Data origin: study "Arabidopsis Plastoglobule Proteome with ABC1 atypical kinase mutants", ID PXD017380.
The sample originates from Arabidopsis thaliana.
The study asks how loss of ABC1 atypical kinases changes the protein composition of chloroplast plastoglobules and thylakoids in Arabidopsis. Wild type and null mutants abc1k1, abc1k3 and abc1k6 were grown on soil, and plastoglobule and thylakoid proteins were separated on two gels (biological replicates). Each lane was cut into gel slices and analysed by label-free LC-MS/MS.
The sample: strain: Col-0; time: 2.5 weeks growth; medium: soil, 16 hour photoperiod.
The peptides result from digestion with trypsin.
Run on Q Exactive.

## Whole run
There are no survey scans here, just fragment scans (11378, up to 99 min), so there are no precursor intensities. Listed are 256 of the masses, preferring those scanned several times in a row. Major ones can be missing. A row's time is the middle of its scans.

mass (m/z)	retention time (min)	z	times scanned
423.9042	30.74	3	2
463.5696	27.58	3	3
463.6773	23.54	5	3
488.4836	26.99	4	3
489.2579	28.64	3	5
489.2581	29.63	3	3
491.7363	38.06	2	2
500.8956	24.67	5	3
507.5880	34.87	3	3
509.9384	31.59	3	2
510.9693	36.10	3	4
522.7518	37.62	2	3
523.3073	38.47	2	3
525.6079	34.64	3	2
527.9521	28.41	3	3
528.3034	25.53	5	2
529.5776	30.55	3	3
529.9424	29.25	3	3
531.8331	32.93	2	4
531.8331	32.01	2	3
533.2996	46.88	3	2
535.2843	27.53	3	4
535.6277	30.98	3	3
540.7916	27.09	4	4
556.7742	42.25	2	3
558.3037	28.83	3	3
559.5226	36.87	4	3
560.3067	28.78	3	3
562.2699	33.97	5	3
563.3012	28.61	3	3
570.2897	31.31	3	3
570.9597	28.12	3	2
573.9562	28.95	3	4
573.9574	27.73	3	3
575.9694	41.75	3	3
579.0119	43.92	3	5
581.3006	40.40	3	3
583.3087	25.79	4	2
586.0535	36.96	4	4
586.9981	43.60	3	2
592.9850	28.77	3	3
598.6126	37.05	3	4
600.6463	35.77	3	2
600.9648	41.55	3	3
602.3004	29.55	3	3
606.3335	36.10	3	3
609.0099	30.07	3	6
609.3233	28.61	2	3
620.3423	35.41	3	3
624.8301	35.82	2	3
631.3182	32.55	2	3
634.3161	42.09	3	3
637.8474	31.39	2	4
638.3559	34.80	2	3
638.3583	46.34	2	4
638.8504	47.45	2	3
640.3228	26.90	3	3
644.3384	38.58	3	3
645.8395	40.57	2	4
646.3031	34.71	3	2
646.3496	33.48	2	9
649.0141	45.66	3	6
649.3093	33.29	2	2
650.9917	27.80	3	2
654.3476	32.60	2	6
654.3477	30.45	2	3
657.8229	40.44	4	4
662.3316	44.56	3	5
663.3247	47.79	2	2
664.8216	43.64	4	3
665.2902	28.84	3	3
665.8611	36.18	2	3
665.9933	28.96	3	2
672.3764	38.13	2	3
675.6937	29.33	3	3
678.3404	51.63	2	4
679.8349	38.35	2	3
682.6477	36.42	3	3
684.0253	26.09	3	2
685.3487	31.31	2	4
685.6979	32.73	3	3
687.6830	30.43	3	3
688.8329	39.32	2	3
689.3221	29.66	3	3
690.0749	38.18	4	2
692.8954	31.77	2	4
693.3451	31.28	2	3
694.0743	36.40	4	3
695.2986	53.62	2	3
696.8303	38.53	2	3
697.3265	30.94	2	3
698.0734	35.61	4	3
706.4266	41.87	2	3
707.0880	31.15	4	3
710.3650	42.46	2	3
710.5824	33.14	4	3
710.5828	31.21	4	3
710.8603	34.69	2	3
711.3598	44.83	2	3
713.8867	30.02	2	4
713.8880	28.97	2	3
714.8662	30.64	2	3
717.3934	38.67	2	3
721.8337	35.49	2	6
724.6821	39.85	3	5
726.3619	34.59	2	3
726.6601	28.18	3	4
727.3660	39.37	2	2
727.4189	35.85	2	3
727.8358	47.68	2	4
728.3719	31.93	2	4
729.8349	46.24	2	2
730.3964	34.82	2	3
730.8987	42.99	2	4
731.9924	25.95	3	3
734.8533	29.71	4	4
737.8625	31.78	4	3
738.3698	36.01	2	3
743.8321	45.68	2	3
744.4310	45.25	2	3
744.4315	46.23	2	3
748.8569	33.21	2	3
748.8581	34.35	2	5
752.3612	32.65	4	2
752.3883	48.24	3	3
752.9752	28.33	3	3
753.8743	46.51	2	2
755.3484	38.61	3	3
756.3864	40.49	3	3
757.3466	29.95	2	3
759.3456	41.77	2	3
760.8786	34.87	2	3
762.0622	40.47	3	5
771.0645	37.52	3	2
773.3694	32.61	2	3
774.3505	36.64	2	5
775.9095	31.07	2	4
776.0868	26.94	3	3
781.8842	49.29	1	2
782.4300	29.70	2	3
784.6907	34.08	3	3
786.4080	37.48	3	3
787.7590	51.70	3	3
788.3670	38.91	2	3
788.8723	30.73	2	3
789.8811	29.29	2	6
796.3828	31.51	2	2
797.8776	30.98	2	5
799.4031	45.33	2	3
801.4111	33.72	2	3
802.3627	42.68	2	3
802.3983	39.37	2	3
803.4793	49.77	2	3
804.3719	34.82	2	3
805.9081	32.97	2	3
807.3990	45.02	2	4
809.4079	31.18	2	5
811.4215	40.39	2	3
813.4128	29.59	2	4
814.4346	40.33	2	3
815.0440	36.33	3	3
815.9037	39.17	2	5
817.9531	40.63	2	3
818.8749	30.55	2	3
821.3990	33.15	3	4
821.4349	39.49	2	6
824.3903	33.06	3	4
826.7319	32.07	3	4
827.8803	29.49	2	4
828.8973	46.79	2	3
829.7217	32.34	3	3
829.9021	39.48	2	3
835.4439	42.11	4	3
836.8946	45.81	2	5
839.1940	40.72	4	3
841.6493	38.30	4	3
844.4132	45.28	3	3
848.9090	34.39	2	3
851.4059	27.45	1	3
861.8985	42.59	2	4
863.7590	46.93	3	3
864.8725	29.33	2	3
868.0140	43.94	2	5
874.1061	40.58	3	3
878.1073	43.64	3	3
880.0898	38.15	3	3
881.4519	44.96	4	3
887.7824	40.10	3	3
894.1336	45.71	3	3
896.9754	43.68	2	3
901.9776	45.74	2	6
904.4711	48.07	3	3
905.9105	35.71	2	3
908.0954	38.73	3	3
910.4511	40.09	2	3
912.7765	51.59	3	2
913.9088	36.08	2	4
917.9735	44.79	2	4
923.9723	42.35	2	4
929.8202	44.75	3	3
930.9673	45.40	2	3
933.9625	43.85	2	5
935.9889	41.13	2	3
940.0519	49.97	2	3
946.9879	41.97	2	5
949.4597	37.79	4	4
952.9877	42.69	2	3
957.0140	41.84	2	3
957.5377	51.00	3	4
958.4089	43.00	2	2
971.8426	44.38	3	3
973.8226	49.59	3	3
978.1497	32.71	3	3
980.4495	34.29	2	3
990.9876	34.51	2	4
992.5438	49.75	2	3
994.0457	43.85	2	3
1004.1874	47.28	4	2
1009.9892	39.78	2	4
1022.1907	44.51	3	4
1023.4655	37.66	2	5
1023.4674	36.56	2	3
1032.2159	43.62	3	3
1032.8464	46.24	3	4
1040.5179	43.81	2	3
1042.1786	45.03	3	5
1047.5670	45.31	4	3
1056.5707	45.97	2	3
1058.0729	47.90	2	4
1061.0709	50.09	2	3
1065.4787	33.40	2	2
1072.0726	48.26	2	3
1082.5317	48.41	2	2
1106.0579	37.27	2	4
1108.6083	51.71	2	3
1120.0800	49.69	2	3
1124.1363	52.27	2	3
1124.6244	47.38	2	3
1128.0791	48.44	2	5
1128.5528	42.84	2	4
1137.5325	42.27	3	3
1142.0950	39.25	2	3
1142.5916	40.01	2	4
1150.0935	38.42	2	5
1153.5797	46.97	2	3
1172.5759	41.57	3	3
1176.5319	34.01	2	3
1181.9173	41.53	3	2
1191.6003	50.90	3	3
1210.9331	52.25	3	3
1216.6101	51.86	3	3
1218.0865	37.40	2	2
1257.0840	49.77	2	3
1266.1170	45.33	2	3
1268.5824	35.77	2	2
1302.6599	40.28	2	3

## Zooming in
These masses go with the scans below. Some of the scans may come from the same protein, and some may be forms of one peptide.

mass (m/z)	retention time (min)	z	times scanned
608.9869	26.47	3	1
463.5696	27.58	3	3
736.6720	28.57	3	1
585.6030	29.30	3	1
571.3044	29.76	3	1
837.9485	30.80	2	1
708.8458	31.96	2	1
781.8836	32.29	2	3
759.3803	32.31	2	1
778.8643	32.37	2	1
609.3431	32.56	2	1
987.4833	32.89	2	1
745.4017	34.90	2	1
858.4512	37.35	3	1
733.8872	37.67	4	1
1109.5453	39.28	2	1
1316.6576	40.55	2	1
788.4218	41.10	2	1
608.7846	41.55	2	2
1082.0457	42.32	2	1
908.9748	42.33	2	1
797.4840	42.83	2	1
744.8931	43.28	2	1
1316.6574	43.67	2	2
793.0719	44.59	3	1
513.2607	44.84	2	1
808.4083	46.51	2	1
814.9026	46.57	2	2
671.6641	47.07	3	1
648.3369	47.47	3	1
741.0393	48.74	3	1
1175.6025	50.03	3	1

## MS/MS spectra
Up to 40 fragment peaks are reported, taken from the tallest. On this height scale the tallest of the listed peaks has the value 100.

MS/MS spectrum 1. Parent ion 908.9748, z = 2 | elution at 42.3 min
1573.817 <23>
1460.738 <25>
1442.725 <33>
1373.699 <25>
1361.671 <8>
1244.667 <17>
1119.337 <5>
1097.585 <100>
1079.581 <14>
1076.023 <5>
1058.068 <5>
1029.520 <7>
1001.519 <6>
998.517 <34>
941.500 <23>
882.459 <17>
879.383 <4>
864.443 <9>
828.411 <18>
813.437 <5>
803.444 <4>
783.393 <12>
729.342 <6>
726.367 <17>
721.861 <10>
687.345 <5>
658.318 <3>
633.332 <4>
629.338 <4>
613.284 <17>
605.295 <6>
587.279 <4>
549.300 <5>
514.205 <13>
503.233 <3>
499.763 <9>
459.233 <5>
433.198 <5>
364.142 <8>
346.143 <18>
Interpreted peaks: 729.342 -> b7 | 828.411 -> b8 +V | 941.500 -> b9 +I | 998.517 -> b10 +G | 499.763 -> b10^2 | 1097.585 -> b11 +V | 549.300 -> b11^2 | 1244.667 -> b12 +F | 1373.699 -> b13 +E | 687.345 -> b13^2 | 1460.738 -> b14 +S | 1573.817 -> b15 +L | 1079.581 -> b11-H2O | 1442.725 -> b14-H2O | 721.861 -> b14-H2O^2 | 613.284 -> internal PETGEV
Rank 1: SKPETGEVIGVFESLQP
Assignment confidence: almost certain

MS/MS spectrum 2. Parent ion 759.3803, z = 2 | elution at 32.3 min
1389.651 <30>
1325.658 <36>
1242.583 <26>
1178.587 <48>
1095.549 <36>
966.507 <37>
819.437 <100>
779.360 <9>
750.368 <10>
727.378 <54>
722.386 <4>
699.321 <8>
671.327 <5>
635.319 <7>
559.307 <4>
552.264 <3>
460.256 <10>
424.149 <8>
Interpreted peaks: 460.256 -> y4 | 722.386 -> y6 +YV | 819.437 -> y7 +P | 966.507 -> y8 +F | 1095.549 -> y9 +E | 1389.651 -> y11 +FM[Oxidation] | 699.321 -> b5 | 1242.583 -> b10 | 1178.587 -> y10-CH4SO | 1325.658 -> y11-CH4SO | 635.319 -> b5-CH4SO | 671.327 -> a5 | 727.378 -> p-CH4SO^2 | 750.368 -> p-H2O^2
Rank 1: KFM[Oxidation]EFPYVSPTR
Assignment confidence: almost certain

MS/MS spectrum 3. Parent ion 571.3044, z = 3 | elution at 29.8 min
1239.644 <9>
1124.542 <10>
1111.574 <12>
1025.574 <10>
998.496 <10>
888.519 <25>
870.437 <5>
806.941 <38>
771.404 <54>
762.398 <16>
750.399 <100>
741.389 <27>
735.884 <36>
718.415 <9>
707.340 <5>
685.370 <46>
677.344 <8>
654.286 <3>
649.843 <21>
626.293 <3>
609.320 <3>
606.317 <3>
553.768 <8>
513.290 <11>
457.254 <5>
Interpreted peaks: 718.415 -> y8 | 888.519 -> y10 +GL | 1025.574 -> y11 +H | 513.290 -> y11^2 | 606.317 -> y13^2 +S[Formyl]A | 649.843 -> y14^2 +S | 685.370 -> y15^2 +A | 735.884 -> y16^2 +T | 771.404 -> y17^2 +A | 762.398 -> y17-H2O^2
Rank 1: GIATASS[Formyl]AHGLGTAALSAK
Assignment confidence: less likely
Runners-up: GIATAS[Formyl]SAHGLGTAALSAK (less likely)

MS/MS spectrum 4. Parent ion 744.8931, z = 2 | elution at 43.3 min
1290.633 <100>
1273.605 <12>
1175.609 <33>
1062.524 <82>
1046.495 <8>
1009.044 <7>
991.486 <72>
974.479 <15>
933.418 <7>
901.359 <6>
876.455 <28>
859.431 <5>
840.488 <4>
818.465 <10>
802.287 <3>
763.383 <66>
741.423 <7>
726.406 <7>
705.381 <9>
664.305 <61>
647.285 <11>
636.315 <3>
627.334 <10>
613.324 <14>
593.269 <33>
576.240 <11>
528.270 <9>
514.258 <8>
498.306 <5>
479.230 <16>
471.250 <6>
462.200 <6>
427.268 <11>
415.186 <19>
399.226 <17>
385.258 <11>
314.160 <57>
Interpreted peaks: 479.230 -> y3 +NW[Dioxidation]K | 593.269 -> y4 +N | 664.305 -> y5 +A | 763.383 -> y6 +V | 876.455 -> y7 +I | 991.486 -> y8 +D | 1062.524 -> y9 +A | 1175.609 -> y10 +L | 1290.633 -> y11 +D | 613.324 -> b6 | 726.406 -> b7 +I | 462.200 -> y3-NH3 | 576.240 -> y4-NH3 | 647.285 -> y5-NH3 | 859.431 -> y7-NH3 | 1273.605 -> y11-NH3 | 399.226 -> internal VDLA | 415.186 -> internal DLAD
Rank 1: VVDLADIVANNW[Dioxidation]K
Assignment confidence: highly likely

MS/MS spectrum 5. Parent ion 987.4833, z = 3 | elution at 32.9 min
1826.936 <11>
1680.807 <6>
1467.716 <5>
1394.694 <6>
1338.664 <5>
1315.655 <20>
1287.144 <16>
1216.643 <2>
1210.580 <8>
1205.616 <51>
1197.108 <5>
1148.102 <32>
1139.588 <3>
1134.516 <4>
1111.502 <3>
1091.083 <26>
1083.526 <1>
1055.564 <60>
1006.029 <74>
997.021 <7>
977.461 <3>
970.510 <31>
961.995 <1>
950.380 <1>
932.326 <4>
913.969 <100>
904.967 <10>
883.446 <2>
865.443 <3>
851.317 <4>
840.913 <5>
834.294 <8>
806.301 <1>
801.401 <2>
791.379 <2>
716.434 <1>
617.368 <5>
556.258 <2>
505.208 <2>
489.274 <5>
Interpreted peaks: 489.274 -> y4 | 617.368 -> y5 +K | 716.434 -> y6 +V | 1216.643 -> y10 | 801.401 -> y14^2 | 865.443 -> y16^2 +AG | 1826.936 -> y17 +P | 913.969 -> y17^2 | 970.510 -> y18^2 +L | 1006.029 -> y19^2 +A | 1055.564 -> y20^2 +V | 1091.083 -> y21^2 +A | 1148.102 -> y22^2 +N | 1205.616 -> y23^2 +D | 1287.144 -> y24^2 +Y | 1315.655 -> y25^2 +G | 851.317 -> b9 | 950.380 -> b10 +V | 1134.516 -> b12 +AL | 904.967 -> y17-H2O^2 | 961.995 -> y18-NH3^2 | 997.021 -> y19-H2O^2 | 1139.588 -> y22-NH3^2 | 1197.108 -> y23-NH3^2 | 834.294 -> b9-NH3
Rank 1: GGS[Formyl]TGYDNAVALPAGGRGDEEELVKENVK
Assignment confidence: about even
Runners-up: [Formyl]-GGSTGYDNAVALPAGGRGDEEELVKENVK (less likely); GGST[Formyl]GYDNAVALPAGGRGDEEELVKENVK (less likely)

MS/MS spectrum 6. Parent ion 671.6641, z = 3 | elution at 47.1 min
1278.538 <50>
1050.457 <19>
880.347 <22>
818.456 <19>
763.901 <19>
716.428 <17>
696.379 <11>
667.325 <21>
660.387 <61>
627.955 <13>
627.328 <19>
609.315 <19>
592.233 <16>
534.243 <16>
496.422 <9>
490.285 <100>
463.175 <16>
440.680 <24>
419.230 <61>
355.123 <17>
Interpreted peaks: none made
Rank 1: unassigned

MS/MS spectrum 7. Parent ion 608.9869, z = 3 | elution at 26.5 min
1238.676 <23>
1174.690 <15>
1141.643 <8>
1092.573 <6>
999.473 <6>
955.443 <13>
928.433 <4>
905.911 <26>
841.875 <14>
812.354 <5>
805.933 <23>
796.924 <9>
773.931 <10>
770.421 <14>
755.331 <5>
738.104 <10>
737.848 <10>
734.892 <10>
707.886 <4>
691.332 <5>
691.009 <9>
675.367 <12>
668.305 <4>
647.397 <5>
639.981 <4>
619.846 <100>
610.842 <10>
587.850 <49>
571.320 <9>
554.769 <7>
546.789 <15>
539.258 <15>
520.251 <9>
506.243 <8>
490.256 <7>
Interpreted peaks: 647.397 -> y5 | 1141.643 -> y9 | 571.320 -> y9^2 | 1238.676 -> y10 +P | 619.846 -> y10^2 | 734.892 -> y12^2 +TE | 770.421 -> y13^2 +A | 805.933 -> y14^2 +A | 1174.690 -> y10-CH4SO | 587.850 -> y10-CH4SO^2 | 675.367 -> y11-H2O^2 | 773.931 -> y14-CH4SO^2 | 796.924 -> y14-H2O^2
Rank 1: DVAATEPPM[Oxidation]HLHHLLK
Assignment confidence: highly likely

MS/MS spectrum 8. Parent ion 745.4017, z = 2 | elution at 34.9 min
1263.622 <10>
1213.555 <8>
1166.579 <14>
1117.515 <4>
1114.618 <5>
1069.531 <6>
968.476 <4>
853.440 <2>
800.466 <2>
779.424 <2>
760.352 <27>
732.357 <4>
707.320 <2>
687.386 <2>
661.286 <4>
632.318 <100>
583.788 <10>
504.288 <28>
Interpreted peaks: 504.288 -> y4 | 853.440 -> y7 +SYV | 968.476 -> y8 +D | 1069.531 -> y9 +T | 1166.579 -> y10 +P | 583.788 -> y10^2 | 1263.622 -> y11 +P | 632.318 -> y11^2 | 661.286 -> internal PPTDSY
Rank 1: LLPPTDSYVPPYK
Assignment confidence: almost certain

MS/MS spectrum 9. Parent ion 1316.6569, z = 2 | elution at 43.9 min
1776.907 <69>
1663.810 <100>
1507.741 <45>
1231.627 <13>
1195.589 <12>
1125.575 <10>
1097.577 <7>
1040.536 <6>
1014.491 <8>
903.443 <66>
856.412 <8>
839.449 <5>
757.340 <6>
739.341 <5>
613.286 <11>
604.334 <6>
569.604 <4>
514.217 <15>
Interpreted peaks: 604.334 -> y6 | 903.443 -> y9 +PSD | 1231.627 -> y12 +SLQ | 1507.741 -> y14 +FE | 1663.810 -> y16 +GV | 1776.907 -> y17 +I | 757.340 -> b7 | 856.412 -> b8 +V | 1125.575 -> b11 +IGV | 1014.491 -> y10-NH3 | 514.217 -> internal PETGE | 613.286 -> internal PETGEV
Rank 1: SK[Formyl]PETGEVIGVFESLQPSDTDLGAK
Assignment confidence: less likely

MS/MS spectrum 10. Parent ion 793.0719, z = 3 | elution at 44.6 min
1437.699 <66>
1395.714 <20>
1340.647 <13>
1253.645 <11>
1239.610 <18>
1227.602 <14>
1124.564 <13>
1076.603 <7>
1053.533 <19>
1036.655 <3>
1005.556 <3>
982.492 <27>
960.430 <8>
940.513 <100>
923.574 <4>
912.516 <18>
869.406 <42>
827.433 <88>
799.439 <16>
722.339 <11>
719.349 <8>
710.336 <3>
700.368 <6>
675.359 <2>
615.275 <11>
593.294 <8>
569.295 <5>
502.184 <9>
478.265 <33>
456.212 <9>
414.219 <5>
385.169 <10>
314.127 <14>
Interpreted peaks: 478.265 -> y4 | 593.294 -> y5 +D | 722.339 -> y6 +E | 869.406 -> y7 +F | 982.492 -> y8 +L | 1053.533 -> y9 +A | 1124.564 -> y10 +A | 1239.610 -> y11 +D | 1340.647 -> y12 +T | 1437.699 -> y13 +P | 719.349 -> y13^2 | 502.184 -> b4 | 615.275 -> b5 +L | 827.433 -> b7 +LV | 414.219 -> b7^2 | 940.513 -> b8 +L | 1253.645 -> b11 +PTD | 1395.714 -> b13 +AA | 799.439 -> a7 | 912.516 -> a8 | 456.212 -> internal PTDAA | 569.295 -> internal PTDAAL
Rank 1: RDDDLLVLPTDAALFEDPSFK
Assignment confidence: almost certain

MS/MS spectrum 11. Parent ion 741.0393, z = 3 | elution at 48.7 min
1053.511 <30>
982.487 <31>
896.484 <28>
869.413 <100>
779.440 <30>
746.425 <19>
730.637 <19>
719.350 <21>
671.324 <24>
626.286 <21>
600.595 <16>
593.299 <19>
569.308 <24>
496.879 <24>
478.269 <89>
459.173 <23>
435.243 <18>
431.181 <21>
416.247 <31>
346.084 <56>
Relative to scan 10, the neutral mass is about 156.10 Da lighter. Shared peaks include that scan's y4, y5, y7, y8, y9 and y13^2. Shifted by that mass: that scan's b4 to 346.084 (b3 here), b5 to 459.173 (b4 here), b7 to 671.324 (b6 here).
Interpreted peaks: 478.269 -> y4 | 593.299 -> y5 +D | 869.413 -> y7 +FE | 982.487 -> y8 +L | 1053.511 -> y9 +A | 719.350 -> y13^2 | 346.084 -> b3 +DDD | 459.173 -> b4 +L | 671.324 -> b6 +LV | 431.181 -> a4
Rank 1: DDDLLVLPTDAALFEDPSFK
Assignment confidence: highly likely

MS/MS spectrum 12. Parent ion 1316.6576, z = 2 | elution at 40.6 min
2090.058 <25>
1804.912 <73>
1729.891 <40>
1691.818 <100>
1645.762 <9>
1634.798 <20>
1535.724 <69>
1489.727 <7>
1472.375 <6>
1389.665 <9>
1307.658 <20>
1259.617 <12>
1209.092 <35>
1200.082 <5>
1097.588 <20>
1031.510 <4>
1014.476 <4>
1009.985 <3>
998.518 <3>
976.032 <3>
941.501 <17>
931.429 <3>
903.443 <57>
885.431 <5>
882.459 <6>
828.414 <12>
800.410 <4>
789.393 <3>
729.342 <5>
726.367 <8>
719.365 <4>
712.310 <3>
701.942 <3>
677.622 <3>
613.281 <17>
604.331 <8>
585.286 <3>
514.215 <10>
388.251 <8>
Against scan 1, this peptide measures about 815.37 Da heavier. Recurring here: scan 1's b7, b8, b9, b10 and b11.
Interpreted peaks: 388.251 -> y4 | 604.331 -> y6 +TD | 719.365 -> y7 +D | 903.443 -> y9 +PS | 1031.510 -> y10 +Q | 1259.617 -> y12 +S[Formyl]L | 1535.724 -> y14 +FE | 1634.798 -> y15 +V | 1691.818 -> y16 +G | 1804.912 -> y17 +I | 2090.058 -> y20 +GEV | 1209.092 -> y23^2 +PET | 729.342 -> b7 | 828.414 -> b8 +V | 941.501 -> b9 +I | 998.518 -> b10 +G | 1097.588 -> b11 +V | 1729.891 -> b16 | 885.431 -> y9-H2O | 1014.476 -> y10-NH3 | 1200.082 -> y23-H2O^2 | 712.310 -> b7-NH3 | 1307.658 -> p-H2O^2 | 514.215 -> internal PETGE
Rank 1: SKPETGEVIGVFES[Formyl]LQPSDTDLGAK
Assignment confidence: highly likely

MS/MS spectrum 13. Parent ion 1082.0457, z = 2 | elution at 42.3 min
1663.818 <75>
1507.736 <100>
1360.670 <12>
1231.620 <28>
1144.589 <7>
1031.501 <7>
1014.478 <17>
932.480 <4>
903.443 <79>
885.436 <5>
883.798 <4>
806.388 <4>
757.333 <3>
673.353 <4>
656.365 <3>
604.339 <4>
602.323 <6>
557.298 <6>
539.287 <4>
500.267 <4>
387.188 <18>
Against scan 12, the neutral mass is about 469.22 Da lighter. Recurring here: that scan's y6, y9 and y10.
Interpreted peaks: 604.339 -> y6 | 806.388 -> y8 +SD | 903.443 -> y9 +P | 1031.501 -> y10 +Q | 1144.589 -> y11 +L | 1231.620 -> y12 +S | 1360.670 -> y13 +E | 1507.736 -> y14 +F | 1663.818 -> y16 +GV | 387.188 -> b4 | 500.267 -> b5 +I | 557.298 -> b6 +G | 656.365 -> b7 +V | 932.480 -> b9 +FE | 885.436 -> y9-H2O | 1014.478 -> y10-NH3 | 539.287 -> b6-H2O
Rank 1: TGEVIGVFESLQPSDTDLGAK
Assignment confidence: almost certain

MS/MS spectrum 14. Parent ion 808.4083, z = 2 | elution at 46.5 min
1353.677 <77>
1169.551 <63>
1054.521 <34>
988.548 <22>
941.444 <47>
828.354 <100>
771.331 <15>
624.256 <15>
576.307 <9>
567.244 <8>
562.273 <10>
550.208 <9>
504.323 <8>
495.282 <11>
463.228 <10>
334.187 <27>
Interpreted peaks: 567.244 -> y4 | 624.256 -> y5 +G | 771.331 -> y6 +F | 828.354 -> y7 +G | 941.444 -> y8 +L | 1054.521 -> y9 +L | 1169.551 -> y10 +D | 1353.677 -> y12 +AL | 550.208 -> y4-NH3
Rank 1: VYALDLLGFGW[Dioxidation]SDK
Assignment confidence: highly likely

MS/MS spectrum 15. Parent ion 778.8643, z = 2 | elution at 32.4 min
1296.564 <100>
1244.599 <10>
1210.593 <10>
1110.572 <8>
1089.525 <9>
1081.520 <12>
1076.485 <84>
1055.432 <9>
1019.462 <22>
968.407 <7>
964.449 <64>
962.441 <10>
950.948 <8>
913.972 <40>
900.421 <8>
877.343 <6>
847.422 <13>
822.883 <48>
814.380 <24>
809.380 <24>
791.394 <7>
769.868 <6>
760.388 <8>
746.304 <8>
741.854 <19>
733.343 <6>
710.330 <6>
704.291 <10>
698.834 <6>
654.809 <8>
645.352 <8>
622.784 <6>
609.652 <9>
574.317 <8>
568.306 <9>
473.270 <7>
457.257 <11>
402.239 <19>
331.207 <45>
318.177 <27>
Interpreted peaks: 402.239 -> y4 | 473.270 -> y5 +A | 574.317 -> y6 +T | 645.352 -> y7 +A | 760.388 -> y8 +D | 847.422 -> y9 +S | 962.441 -> y10 +D | 1019.462 -> y11 +G | 1076.485 -> y12 +G | 1296.564 -> y14 +GY | 318.177 -> b3 +FLG | 769.868 -> p-H2O^2
Rank 1: FLGYGGDSDATAAPSK
Assignment confidence: almost certain

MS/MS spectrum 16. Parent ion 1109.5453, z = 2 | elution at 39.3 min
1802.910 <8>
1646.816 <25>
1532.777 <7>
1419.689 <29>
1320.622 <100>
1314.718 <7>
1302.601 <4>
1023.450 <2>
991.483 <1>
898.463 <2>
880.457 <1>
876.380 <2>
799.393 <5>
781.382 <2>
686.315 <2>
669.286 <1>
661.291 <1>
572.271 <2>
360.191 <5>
Interpreted peaks: 661.291 -> y6 | 876.380 -> y9 +GSA | 1023.450 -> y10 +F | 1320.622 -> y13 +PIS | 1419.689 -> y14 +V | 1532.777 -> y15 +I | 1646.816 -> y16 +N | 1802.910 -> y18 +GV | 572.271 -> b7 | 686.315 -> b8 +N | 799.393 -> b9 +I | 898.463 -> b10 +V | 1302.601 -> y13-H2O | 669.286 -> b8-NH3 | 781.382 -> b9-H2O | 880.457 -> b10-H2O
Rank 1: AADSAGVNIVPISFGSAGEDGQR
Assignment confidence: highly likely

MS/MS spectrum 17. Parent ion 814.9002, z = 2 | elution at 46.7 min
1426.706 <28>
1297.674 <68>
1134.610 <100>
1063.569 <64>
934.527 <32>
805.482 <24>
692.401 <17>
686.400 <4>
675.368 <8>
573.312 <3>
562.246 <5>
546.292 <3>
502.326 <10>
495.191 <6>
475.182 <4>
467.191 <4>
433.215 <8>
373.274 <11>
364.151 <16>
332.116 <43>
Interpreted peaks: none made
Rank 1: unknown

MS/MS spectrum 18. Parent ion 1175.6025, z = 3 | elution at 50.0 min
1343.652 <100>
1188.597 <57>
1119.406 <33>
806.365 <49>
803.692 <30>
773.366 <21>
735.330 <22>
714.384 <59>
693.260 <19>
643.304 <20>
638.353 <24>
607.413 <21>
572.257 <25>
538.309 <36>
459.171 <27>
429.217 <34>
Interpreted peaks: 714.384 -> y7 | 459.171 -> b4 | 572.257 -> b5 +I | 735.330 -> b6 +Y | 806.365 -> b7 +A | 1343.652 -> b13 | 429.217 -> internal PAM[Oxidation]I
Rank 1: EEEAIYAPAQVAAPAALVADAPLTAVDYPAM[Oxidation]IPVA
Assignment confidence: about even

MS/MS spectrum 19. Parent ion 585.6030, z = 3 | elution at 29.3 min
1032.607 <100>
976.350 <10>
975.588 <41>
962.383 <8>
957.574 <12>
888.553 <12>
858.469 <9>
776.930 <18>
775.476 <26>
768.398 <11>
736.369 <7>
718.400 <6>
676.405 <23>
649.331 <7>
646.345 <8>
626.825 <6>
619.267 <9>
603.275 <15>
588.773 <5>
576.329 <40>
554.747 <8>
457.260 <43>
Interpreted peaks: none made
Rank 1: not identified

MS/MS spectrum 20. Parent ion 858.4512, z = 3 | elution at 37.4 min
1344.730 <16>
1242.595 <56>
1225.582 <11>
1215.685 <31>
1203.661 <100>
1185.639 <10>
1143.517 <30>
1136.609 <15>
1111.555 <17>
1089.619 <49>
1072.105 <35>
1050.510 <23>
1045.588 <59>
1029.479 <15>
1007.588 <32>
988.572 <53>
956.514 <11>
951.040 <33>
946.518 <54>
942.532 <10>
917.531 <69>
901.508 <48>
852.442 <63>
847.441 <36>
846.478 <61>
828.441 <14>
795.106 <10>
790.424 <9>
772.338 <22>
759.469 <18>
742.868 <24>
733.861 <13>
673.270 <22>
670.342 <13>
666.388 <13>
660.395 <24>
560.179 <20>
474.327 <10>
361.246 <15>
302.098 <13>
Interpreted peaks: 361.246 -> y3 +TLK | 474.327 -> y4 +I | 660.395 -> y6 +GE | 759.469 -> y7 +V | 917.531 -> y9 +AS | 988.572 -> y10 +A | 1089.619 -> y11 +T | 1203.661 -> y12 +N | 666.388 -> y13^2 +K | 901.508 -> y17^2 | 951.040 -> y18^2 +V | 1007.588 -> y19^2 +L | 1072.105 -> y20^2 +E | 302.098 -> b3 +GDE | 560.179 -> b5 +EE | 673.270 -> b6 +L | 772.338 -> b7 +V | 1029.479 -> b9 +KE | 1143.517 -> b10 +N | 1242.595 -> b11 +V | 742.868 -> b13^2 +KN | 1050.510 -> b20^2 | 1185.639 -> y12-H2O | 942.532 -> y18-NH3^2 | 733.861 -> b13-H2O^2 | 852.442 -> p-H2O^3
Rank 1: GDEEELVKENVKNTAASVGEITLK
Assignment confidence: almost certain

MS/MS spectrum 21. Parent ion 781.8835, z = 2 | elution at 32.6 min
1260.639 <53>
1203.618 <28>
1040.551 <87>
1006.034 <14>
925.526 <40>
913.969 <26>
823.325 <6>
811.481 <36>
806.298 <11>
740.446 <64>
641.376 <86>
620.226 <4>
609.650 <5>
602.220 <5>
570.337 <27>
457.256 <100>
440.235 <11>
Interpreted peaks: 457.256 -> y5 | 570.337 -> y6 +L | 641.376 -> y7 +A | 740.446 -> y8 +V | 811.481 -> y9 +A | 925.526 -> y10 +N | 1040.551 -> y11 +D | 1203.618 -> y12 +Y | 1260.639 -> y13 +G | 823.325 -> b9 | 806.298 -> b9-NH3
Rank 1: GGSTGYDNAVALPAGGR
Assignment confidence: almost certain

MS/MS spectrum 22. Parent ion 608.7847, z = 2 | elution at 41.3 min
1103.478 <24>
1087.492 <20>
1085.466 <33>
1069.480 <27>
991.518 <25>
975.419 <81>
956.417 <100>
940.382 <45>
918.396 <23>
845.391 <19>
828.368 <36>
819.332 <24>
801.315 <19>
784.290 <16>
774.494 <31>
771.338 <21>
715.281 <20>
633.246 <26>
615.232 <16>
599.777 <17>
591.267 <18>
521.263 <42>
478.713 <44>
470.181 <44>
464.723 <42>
Interpreted peaks: none made
Rank 1: unknown

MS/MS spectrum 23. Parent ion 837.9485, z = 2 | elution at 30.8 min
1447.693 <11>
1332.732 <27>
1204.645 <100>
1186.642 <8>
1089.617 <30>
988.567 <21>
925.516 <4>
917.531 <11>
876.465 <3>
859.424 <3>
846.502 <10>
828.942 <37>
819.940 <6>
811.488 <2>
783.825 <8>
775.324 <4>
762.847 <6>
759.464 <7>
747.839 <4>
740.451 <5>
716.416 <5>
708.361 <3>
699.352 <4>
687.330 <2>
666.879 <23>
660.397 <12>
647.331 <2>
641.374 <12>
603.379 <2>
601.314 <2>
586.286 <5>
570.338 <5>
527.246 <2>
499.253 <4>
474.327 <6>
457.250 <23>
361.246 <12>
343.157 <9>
Against scan 20, this peptide measures about 898.45 Da lighter. Recurring here: scan 20's y3, y4, y6, y7, y9, y10 and y11.
Interpreted peaks: 361.246 -> y3 +TLK | 474.327 -> y4 +I | 603.379 -> y5 +E | 660.397 -> y6 +G | 759.464 -> y7 +V | 846.502 -> y8 +S | 917.531 -> y9 +A | 988.567 -> y10 +A | 1089.617 -> y11 +T | 1204.645 -> y12 +N[Deamidated] | 1332.732 -> y13 +K | 666.879 -> y13^2 | 716.416 -> y14^2 +V | 343.157 -> b3 +ENV | 586.286 -> b5 +KN[Deamidated] | 687.330 -> b6 +T | 708.361 -> b14^2 | 1186.642 -> y12-H2O | 499.253 -> b10-H2O^2 | 699.352 -> b14-H2O^2 | 828.942 -> p-H2O^2
Rank 1: ENVKN[Deamidated]TAASVGEITLK
Assignment confidence: almost certain

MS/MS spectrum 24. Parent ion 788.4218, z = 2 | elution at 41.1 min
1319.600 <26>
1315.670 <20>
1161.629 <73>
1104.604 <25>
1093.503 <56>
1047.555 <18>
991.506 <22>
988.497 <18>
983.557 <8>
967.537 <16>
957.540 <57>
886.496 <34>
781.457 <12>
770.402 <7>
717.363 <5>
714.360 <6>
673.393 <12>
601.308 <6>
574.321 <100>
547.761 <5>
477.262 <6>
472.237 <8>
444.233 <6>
Interpreted peaks: 477.262 -> y5 | 574.321 -> y6 +P | 673.393 -> y7 +V | 886.496 -> y9 +VN | 957.540 -> y10 +A | 1104.604 -> y11 +F | 1161.629 -> y12 +G | 472.237 -> b5 | 770.402 -> y8-NH3 | 601.308 -> b6-H2O
Rank 1: DSVLGFAVNVPGTTAK
Assignment confidence: highly likely

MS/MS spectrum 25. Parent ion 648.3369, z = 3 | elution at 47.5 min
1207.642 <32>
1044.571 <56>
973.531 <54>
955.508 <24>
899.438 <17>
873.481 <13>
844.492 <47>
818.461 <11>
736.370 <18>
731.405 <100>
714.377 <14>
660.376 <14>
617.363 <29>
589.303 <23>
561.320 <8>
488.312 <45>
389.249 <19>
Interpreted peaks: 389.249 -> y3 +LTR | 488.312 -> y4 +V | 617.363 -> y5 +E | 731.405 -> y6 +N | 844.492 -> y7 +L | 973.531 -> y8 +E | 1044.571 -> y9 +A | 1207.642 -> y10 +Y | 589.303 -> b6 | 736.370 -> b7 +F | 899.438 -> b8 +Y | 714.377 -> y6-NH3 | 955.508 -> y8-H2O
Rank 1: FVADGVFYAELNEVLTR
Assignment confidence: almost certain

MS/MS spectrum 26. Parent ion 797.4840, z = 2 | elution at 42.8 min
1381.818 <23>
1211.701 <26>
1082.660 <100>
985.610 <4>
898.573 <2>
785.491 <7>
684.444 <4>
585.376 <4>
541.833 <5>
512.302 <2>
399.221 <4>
Interpreted peaks: 585.376 -> y5 | 684.444 -> y6 +V | 785.491 -> y7 +T | 898.573 -> y8 +L | 985.610 -> y9 +S | 1082.660 -> y10 +P | 541.833 -> y10^2 | 1211.701 -> y11 +E | 1381.818 -> y13 +GL
Rank 1: LVGLEPSLTVSILPR
Assignment confidence: almost certain

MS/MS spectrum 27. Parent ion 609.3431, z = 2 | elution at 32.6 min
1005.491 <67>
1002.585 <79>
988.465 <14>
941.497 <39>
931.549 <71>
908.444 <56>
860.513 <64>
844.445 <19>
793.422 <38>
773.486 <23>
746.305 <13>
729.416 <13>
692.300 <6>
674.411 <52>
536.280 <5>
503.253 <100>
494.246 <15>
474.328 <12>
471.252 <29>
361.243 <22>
Interpreted peaks: 361.243 -> y3 +TLK | 474.328 -> y4 +I | 674.411 -> y6 +GE[Methyl] | 773.486 -> y7 +V | 860.513 -> y8 +S | 931.549 -> y9 +A | 1002.585 -> y10 +A
Rank 1: NTAASVGE[Methyl]ITLK
Assignment confidence: highly likely

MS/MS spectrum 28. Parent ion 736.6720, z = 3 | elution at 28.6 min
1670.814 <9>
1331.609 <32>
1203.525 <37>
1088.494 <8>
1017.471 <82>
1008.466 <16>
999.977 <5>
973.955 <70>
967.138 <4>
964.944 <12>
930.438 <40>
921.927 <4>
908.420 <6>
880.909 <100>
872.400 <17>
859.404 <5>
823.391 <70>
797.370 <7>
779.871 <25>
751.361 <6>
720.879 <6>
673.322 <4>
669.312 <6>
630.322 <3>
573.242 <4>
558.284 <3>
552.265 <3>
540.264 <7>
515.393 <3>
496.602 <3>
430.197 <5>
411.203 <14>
Interpreted peaks: 540.264 -> y4 | 669.312 -> y5 +E | 797.370 -> y6 +Q | 1088.494 -> y8 +YQ | 1203.525 -> y9 +D | 1331.609 -> y10 +K | 751.361 -> y12^2 +GL | 779.871 -> y13^2 +G | 823.391 -> y14^2 +S | 880.909 -> y15^2 +D | 930.438 -> y16^2 +V | 973.955 -> y17^2 +S | 1017.471 -> y18^2 +S | 872.400 -> y15-NH3^2 | 921.927 -> y16-NH3^2 | 964.944 -> y17-H2O^2 | 1008.466 -> y18-H2O^2 | 430.197 -> b5-H2O
Rank 1: SSSSVDSGGLKDYQQEETYK
Assignment confidence: almost certain

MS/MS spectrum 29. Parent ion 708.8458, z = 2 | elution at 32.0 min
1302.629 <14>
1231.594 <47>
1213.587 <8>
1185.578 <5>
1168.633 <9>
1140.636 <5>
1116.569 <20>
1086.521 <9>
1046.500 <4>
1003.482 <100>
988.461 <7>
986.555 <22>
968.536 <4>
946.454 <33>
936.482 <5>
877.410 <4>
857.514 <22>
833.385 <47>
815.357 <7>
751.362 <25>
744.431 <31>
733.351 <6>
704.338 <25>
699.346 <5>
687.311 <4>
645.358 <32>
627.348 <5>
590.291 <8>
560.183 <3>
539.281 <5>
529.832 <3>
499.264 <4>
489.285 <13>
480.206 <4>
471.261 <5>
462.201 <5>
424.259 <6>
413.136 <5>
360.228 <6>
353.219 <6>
Interpreted peaks: 360.228 -> y3 +NVK | 645.358 -> y5 +K[Formyl]E | 744.431 -> y6 +V | 857.514 -> y7 +L | 986.555 -> y8 +E | 560.183 -> b5 | 471.261 -> y4-H2O | 627.348 -> y5-H2O | 968.536 -> y8-H2O | 413.136 -> b4-H2O
Rank 1: GDEEELVK[Formyl]ENVK
Assignment confidence: about even

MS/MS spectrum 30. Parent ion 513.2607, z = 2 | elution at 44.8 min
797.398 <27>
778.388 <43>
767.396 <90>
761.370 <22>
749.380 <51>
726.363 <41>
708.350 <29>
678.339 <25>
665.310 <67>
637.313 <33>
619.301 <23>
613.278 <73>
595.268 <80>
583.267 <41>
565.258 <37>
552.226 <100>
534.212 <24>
Interpreted peaks: 613.278 -> y6 | 726.363 -> y7 +L | 797.398 -> y8 +A | 552.226 -> b5 | 665.310 -> b6 +I | 778.388 -> b7 +L | 595.268 -> y6-H2O | 708.350 -> y7-H2O | 534.212 -> b5-H2O | 637.313 -> a6
Rank 1: EVALDILASA and an aluminium ion in place of three protons (+23.958 Da), position not fixed by the fragments
Assignment confidence: highly likely

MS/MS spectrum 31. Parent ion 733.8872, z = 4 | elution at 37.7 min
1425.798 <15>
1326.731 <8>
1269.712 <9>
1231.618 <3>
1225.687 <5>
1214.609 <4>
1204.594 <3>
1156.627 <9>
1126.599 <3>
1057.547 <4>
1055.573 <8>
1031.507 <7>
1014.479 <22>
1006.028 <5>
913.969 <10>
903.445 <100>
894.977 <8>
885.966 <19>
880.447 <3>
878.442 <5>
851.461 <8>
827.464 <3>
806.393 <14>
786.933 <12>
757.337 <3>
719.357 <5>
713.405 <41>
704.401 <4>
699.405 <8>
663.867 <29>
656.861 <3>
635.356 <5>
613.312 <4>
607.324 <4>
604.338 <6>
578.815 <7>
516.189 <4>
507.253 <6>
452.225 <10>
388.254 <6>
Against scan 13, this peptide measures about 769.44 Da heavier. The peaks in common include that scan's y6, y8, y9, y10 and y12. Shifted by that mass: scan 13's b4 to 1156.627 (b11 here), b5 to 1269.712 (b12 here), b6 to 1326.731 (b13 here), b7 to 1425.798 (b14 here).
Interpreted peaks: 388.254 -> y4 | 604.338 -> y6 +TD | 719.357 -> y7 +D | 806.393 -> y8 +S | 903.445 -> y9 +P | 452.225 -> y9^2 | 1031.507 -> y10 +Q | 1231.618 -> y12 +SL | 1057.547 -> b10 | 1156.627 -> b11 +V | 578.815 -> b11^2 | 1269.712 -> b12 +I | 635.356 -> b12^2 | 1326.731 -> b13 +G | 663.867 -> b13^2 | 1425.798 -> b14 +V | 713.405 -> b14^2 | 786.933 -> b15^2 +F | 851.461 -> b16^2 +E | 894.977 -> b17^2 +S | 1014.479 -> y10-NH3 | 507.253 -> y10-H2O^2 | 1214.609 -> y12-NH3 | 880.447 -> y17-NH3^2 | 704.401 -> b14-H2O^2 | 885.966 -> b17-H2O^2 | 1055.573 -> b20-NH3^2
Rank 1: VTKSKPETGEVIGVFESLQPSDTDLGAK
Assignment confidence: almost certain

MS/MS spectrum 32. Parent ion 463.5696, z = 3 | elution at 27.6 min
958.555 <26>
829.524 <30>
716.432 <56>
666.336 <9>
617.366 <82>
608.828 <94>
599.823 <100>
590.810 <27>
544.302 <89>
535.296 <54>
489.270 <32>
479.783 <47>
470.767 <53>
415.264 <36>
Interpreted peaks: 489.270 -> y4 | 617.366 -> y5 +K | 716.432 -> y6 +V | 829.524 -> y7 +L | 415.264 -> y7^2 | 958.555 -> y8 +E | 479.783 -> y8^2 | 544.302 -> y9^2 +E | 608.828 -> y10^2 +E | 666.336 -> y11^2 +D | 535.296 -> y9-H2O^2 | 599.823 -> y10-H2O^2
Rank 1: GDEEELVKENVK
Assignment confidence: almost certain

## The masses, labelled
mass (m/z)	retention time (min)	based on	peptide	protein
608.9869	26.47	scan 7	DVAATEPPM[Oxidation]HLHHLLK	PAB
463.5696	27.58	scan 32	GDEEELVKENVK	PSBO1
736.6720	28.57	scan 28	SSSSVDSGGLKDYQQEETYK	TERC
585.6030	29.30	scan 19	not assigned	-
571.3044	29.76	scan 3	GIATASS[Formyl]AHGLGTAALSAK (only a guess)	PLGG1, if the peptide is right
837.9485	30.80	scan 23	ENVKN[Deamidated]TAASVGEITLK	PSBO1 (or a close relative)
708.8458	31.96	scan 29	GDEEELVK[Formyl]ENVK (only a guess)	PSBO1, if the peptide is right
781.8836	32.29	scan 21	GGSTGYDNAVALPAGGR	PSBO1 (or a close relative)
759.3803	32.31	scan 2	KFM[Oxidation]EFPYVSPTR	RCCR
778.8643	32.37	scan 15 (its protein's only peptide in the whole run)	FLGYGGDSDATAAPSK	Putative mitochondrial carrier protein (Q9LFW2) (rests on one peptide)
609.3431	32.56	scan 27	NTAASVGE[Methyl]ITLK	PSBO1 (or a close relative)
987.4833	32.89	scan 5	GGS[Formyl]TGYDNAVALPAGGRGDEEELVKENVK (site uncertain)	PSBO1
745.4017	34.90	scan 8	LLPPTDSYVPPYK	PPD5
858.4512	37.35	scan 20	GDEEELVKENVKNTAASVGEITLK	PSBO1
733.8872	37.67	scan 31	VTKSKPETGEVIGVFESLQPSDTDLGAK	PSBO1
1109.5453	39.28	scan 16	AADSAGVNIVPISFGSAGEDGQR	DAPB1
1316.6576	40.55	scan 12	SKPETGEVIGVFES[Formyl]LQPSDTDLGAK	PSBO1 (or a close relative)
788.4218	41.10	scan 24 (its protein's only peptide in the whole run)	DSVLGFAVNVPGTTAK	HIR1 (rests on one peptide)
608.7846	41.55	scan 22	not assigned	-
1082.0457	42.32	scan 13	TGEVIGVFESLQPSDTDLGAK	PSBO1 (or a close relative)
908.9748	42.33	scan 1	SKPETGEVIGVFESLQP	PSBO1 (or a close relative)
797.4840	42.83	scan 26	LVGLEPSLTVSILPR	PLGG1
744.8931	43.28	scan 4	VVDLADIVANNW[Dioxidation]K	GAPA1 (or a close relative)
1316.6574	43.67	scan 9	SK[Formyl]PETGEVIGVFESLQPSDTDLGAK (only a guess)	PSBO1 (or a close relative), if the peptide is right
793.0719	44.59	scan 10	RDDDLLVLPTDAALFEDPSFK	APXT
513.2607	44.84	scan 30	EVALDILASA + an aluminium ion in place of three protons (+23.958 Da) (site open)	hypothetical protein (A0A178UIU7)
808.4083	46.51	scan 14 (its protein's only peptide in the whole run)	VYALDLLGFGW[Dioxidation]SDK	C7A10.830 (rests on one peptide)
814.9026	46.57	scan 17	not assigned	-
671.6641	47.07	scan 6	not assigned	-
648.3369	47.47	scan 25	FVADGVFYAELNEVLTR	RPS3B (or a close relative)
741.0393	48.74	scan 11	DDDLLVLPTDAALFEDPSFK	APXT
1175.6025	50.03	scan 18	EEEAIYAPAQVAAPAALVADAPLTAVDYPAM[Oxidation]IPVA (uncertain)	RPS3B, if the peptide is right

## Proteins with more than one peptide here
- Scans 1, 5, 12, 13, 20, 21, 23, 27, 31 and 32: 10 peptides of Oxygen-evolving enhancer protein 1-1, chloroplastic (PSBO1, P23321). These scans cover residues 248-316 of its 332 residues. 6 of the peptides could also come from a close relative. Scans 9 and 29 may belong here too.
- Scans 10 and 11: 2 peptides of L-ascorbate peroxidase T, chloroplastic (APXT, Q42593). These scans cover residues 292-312 of its 426 residues.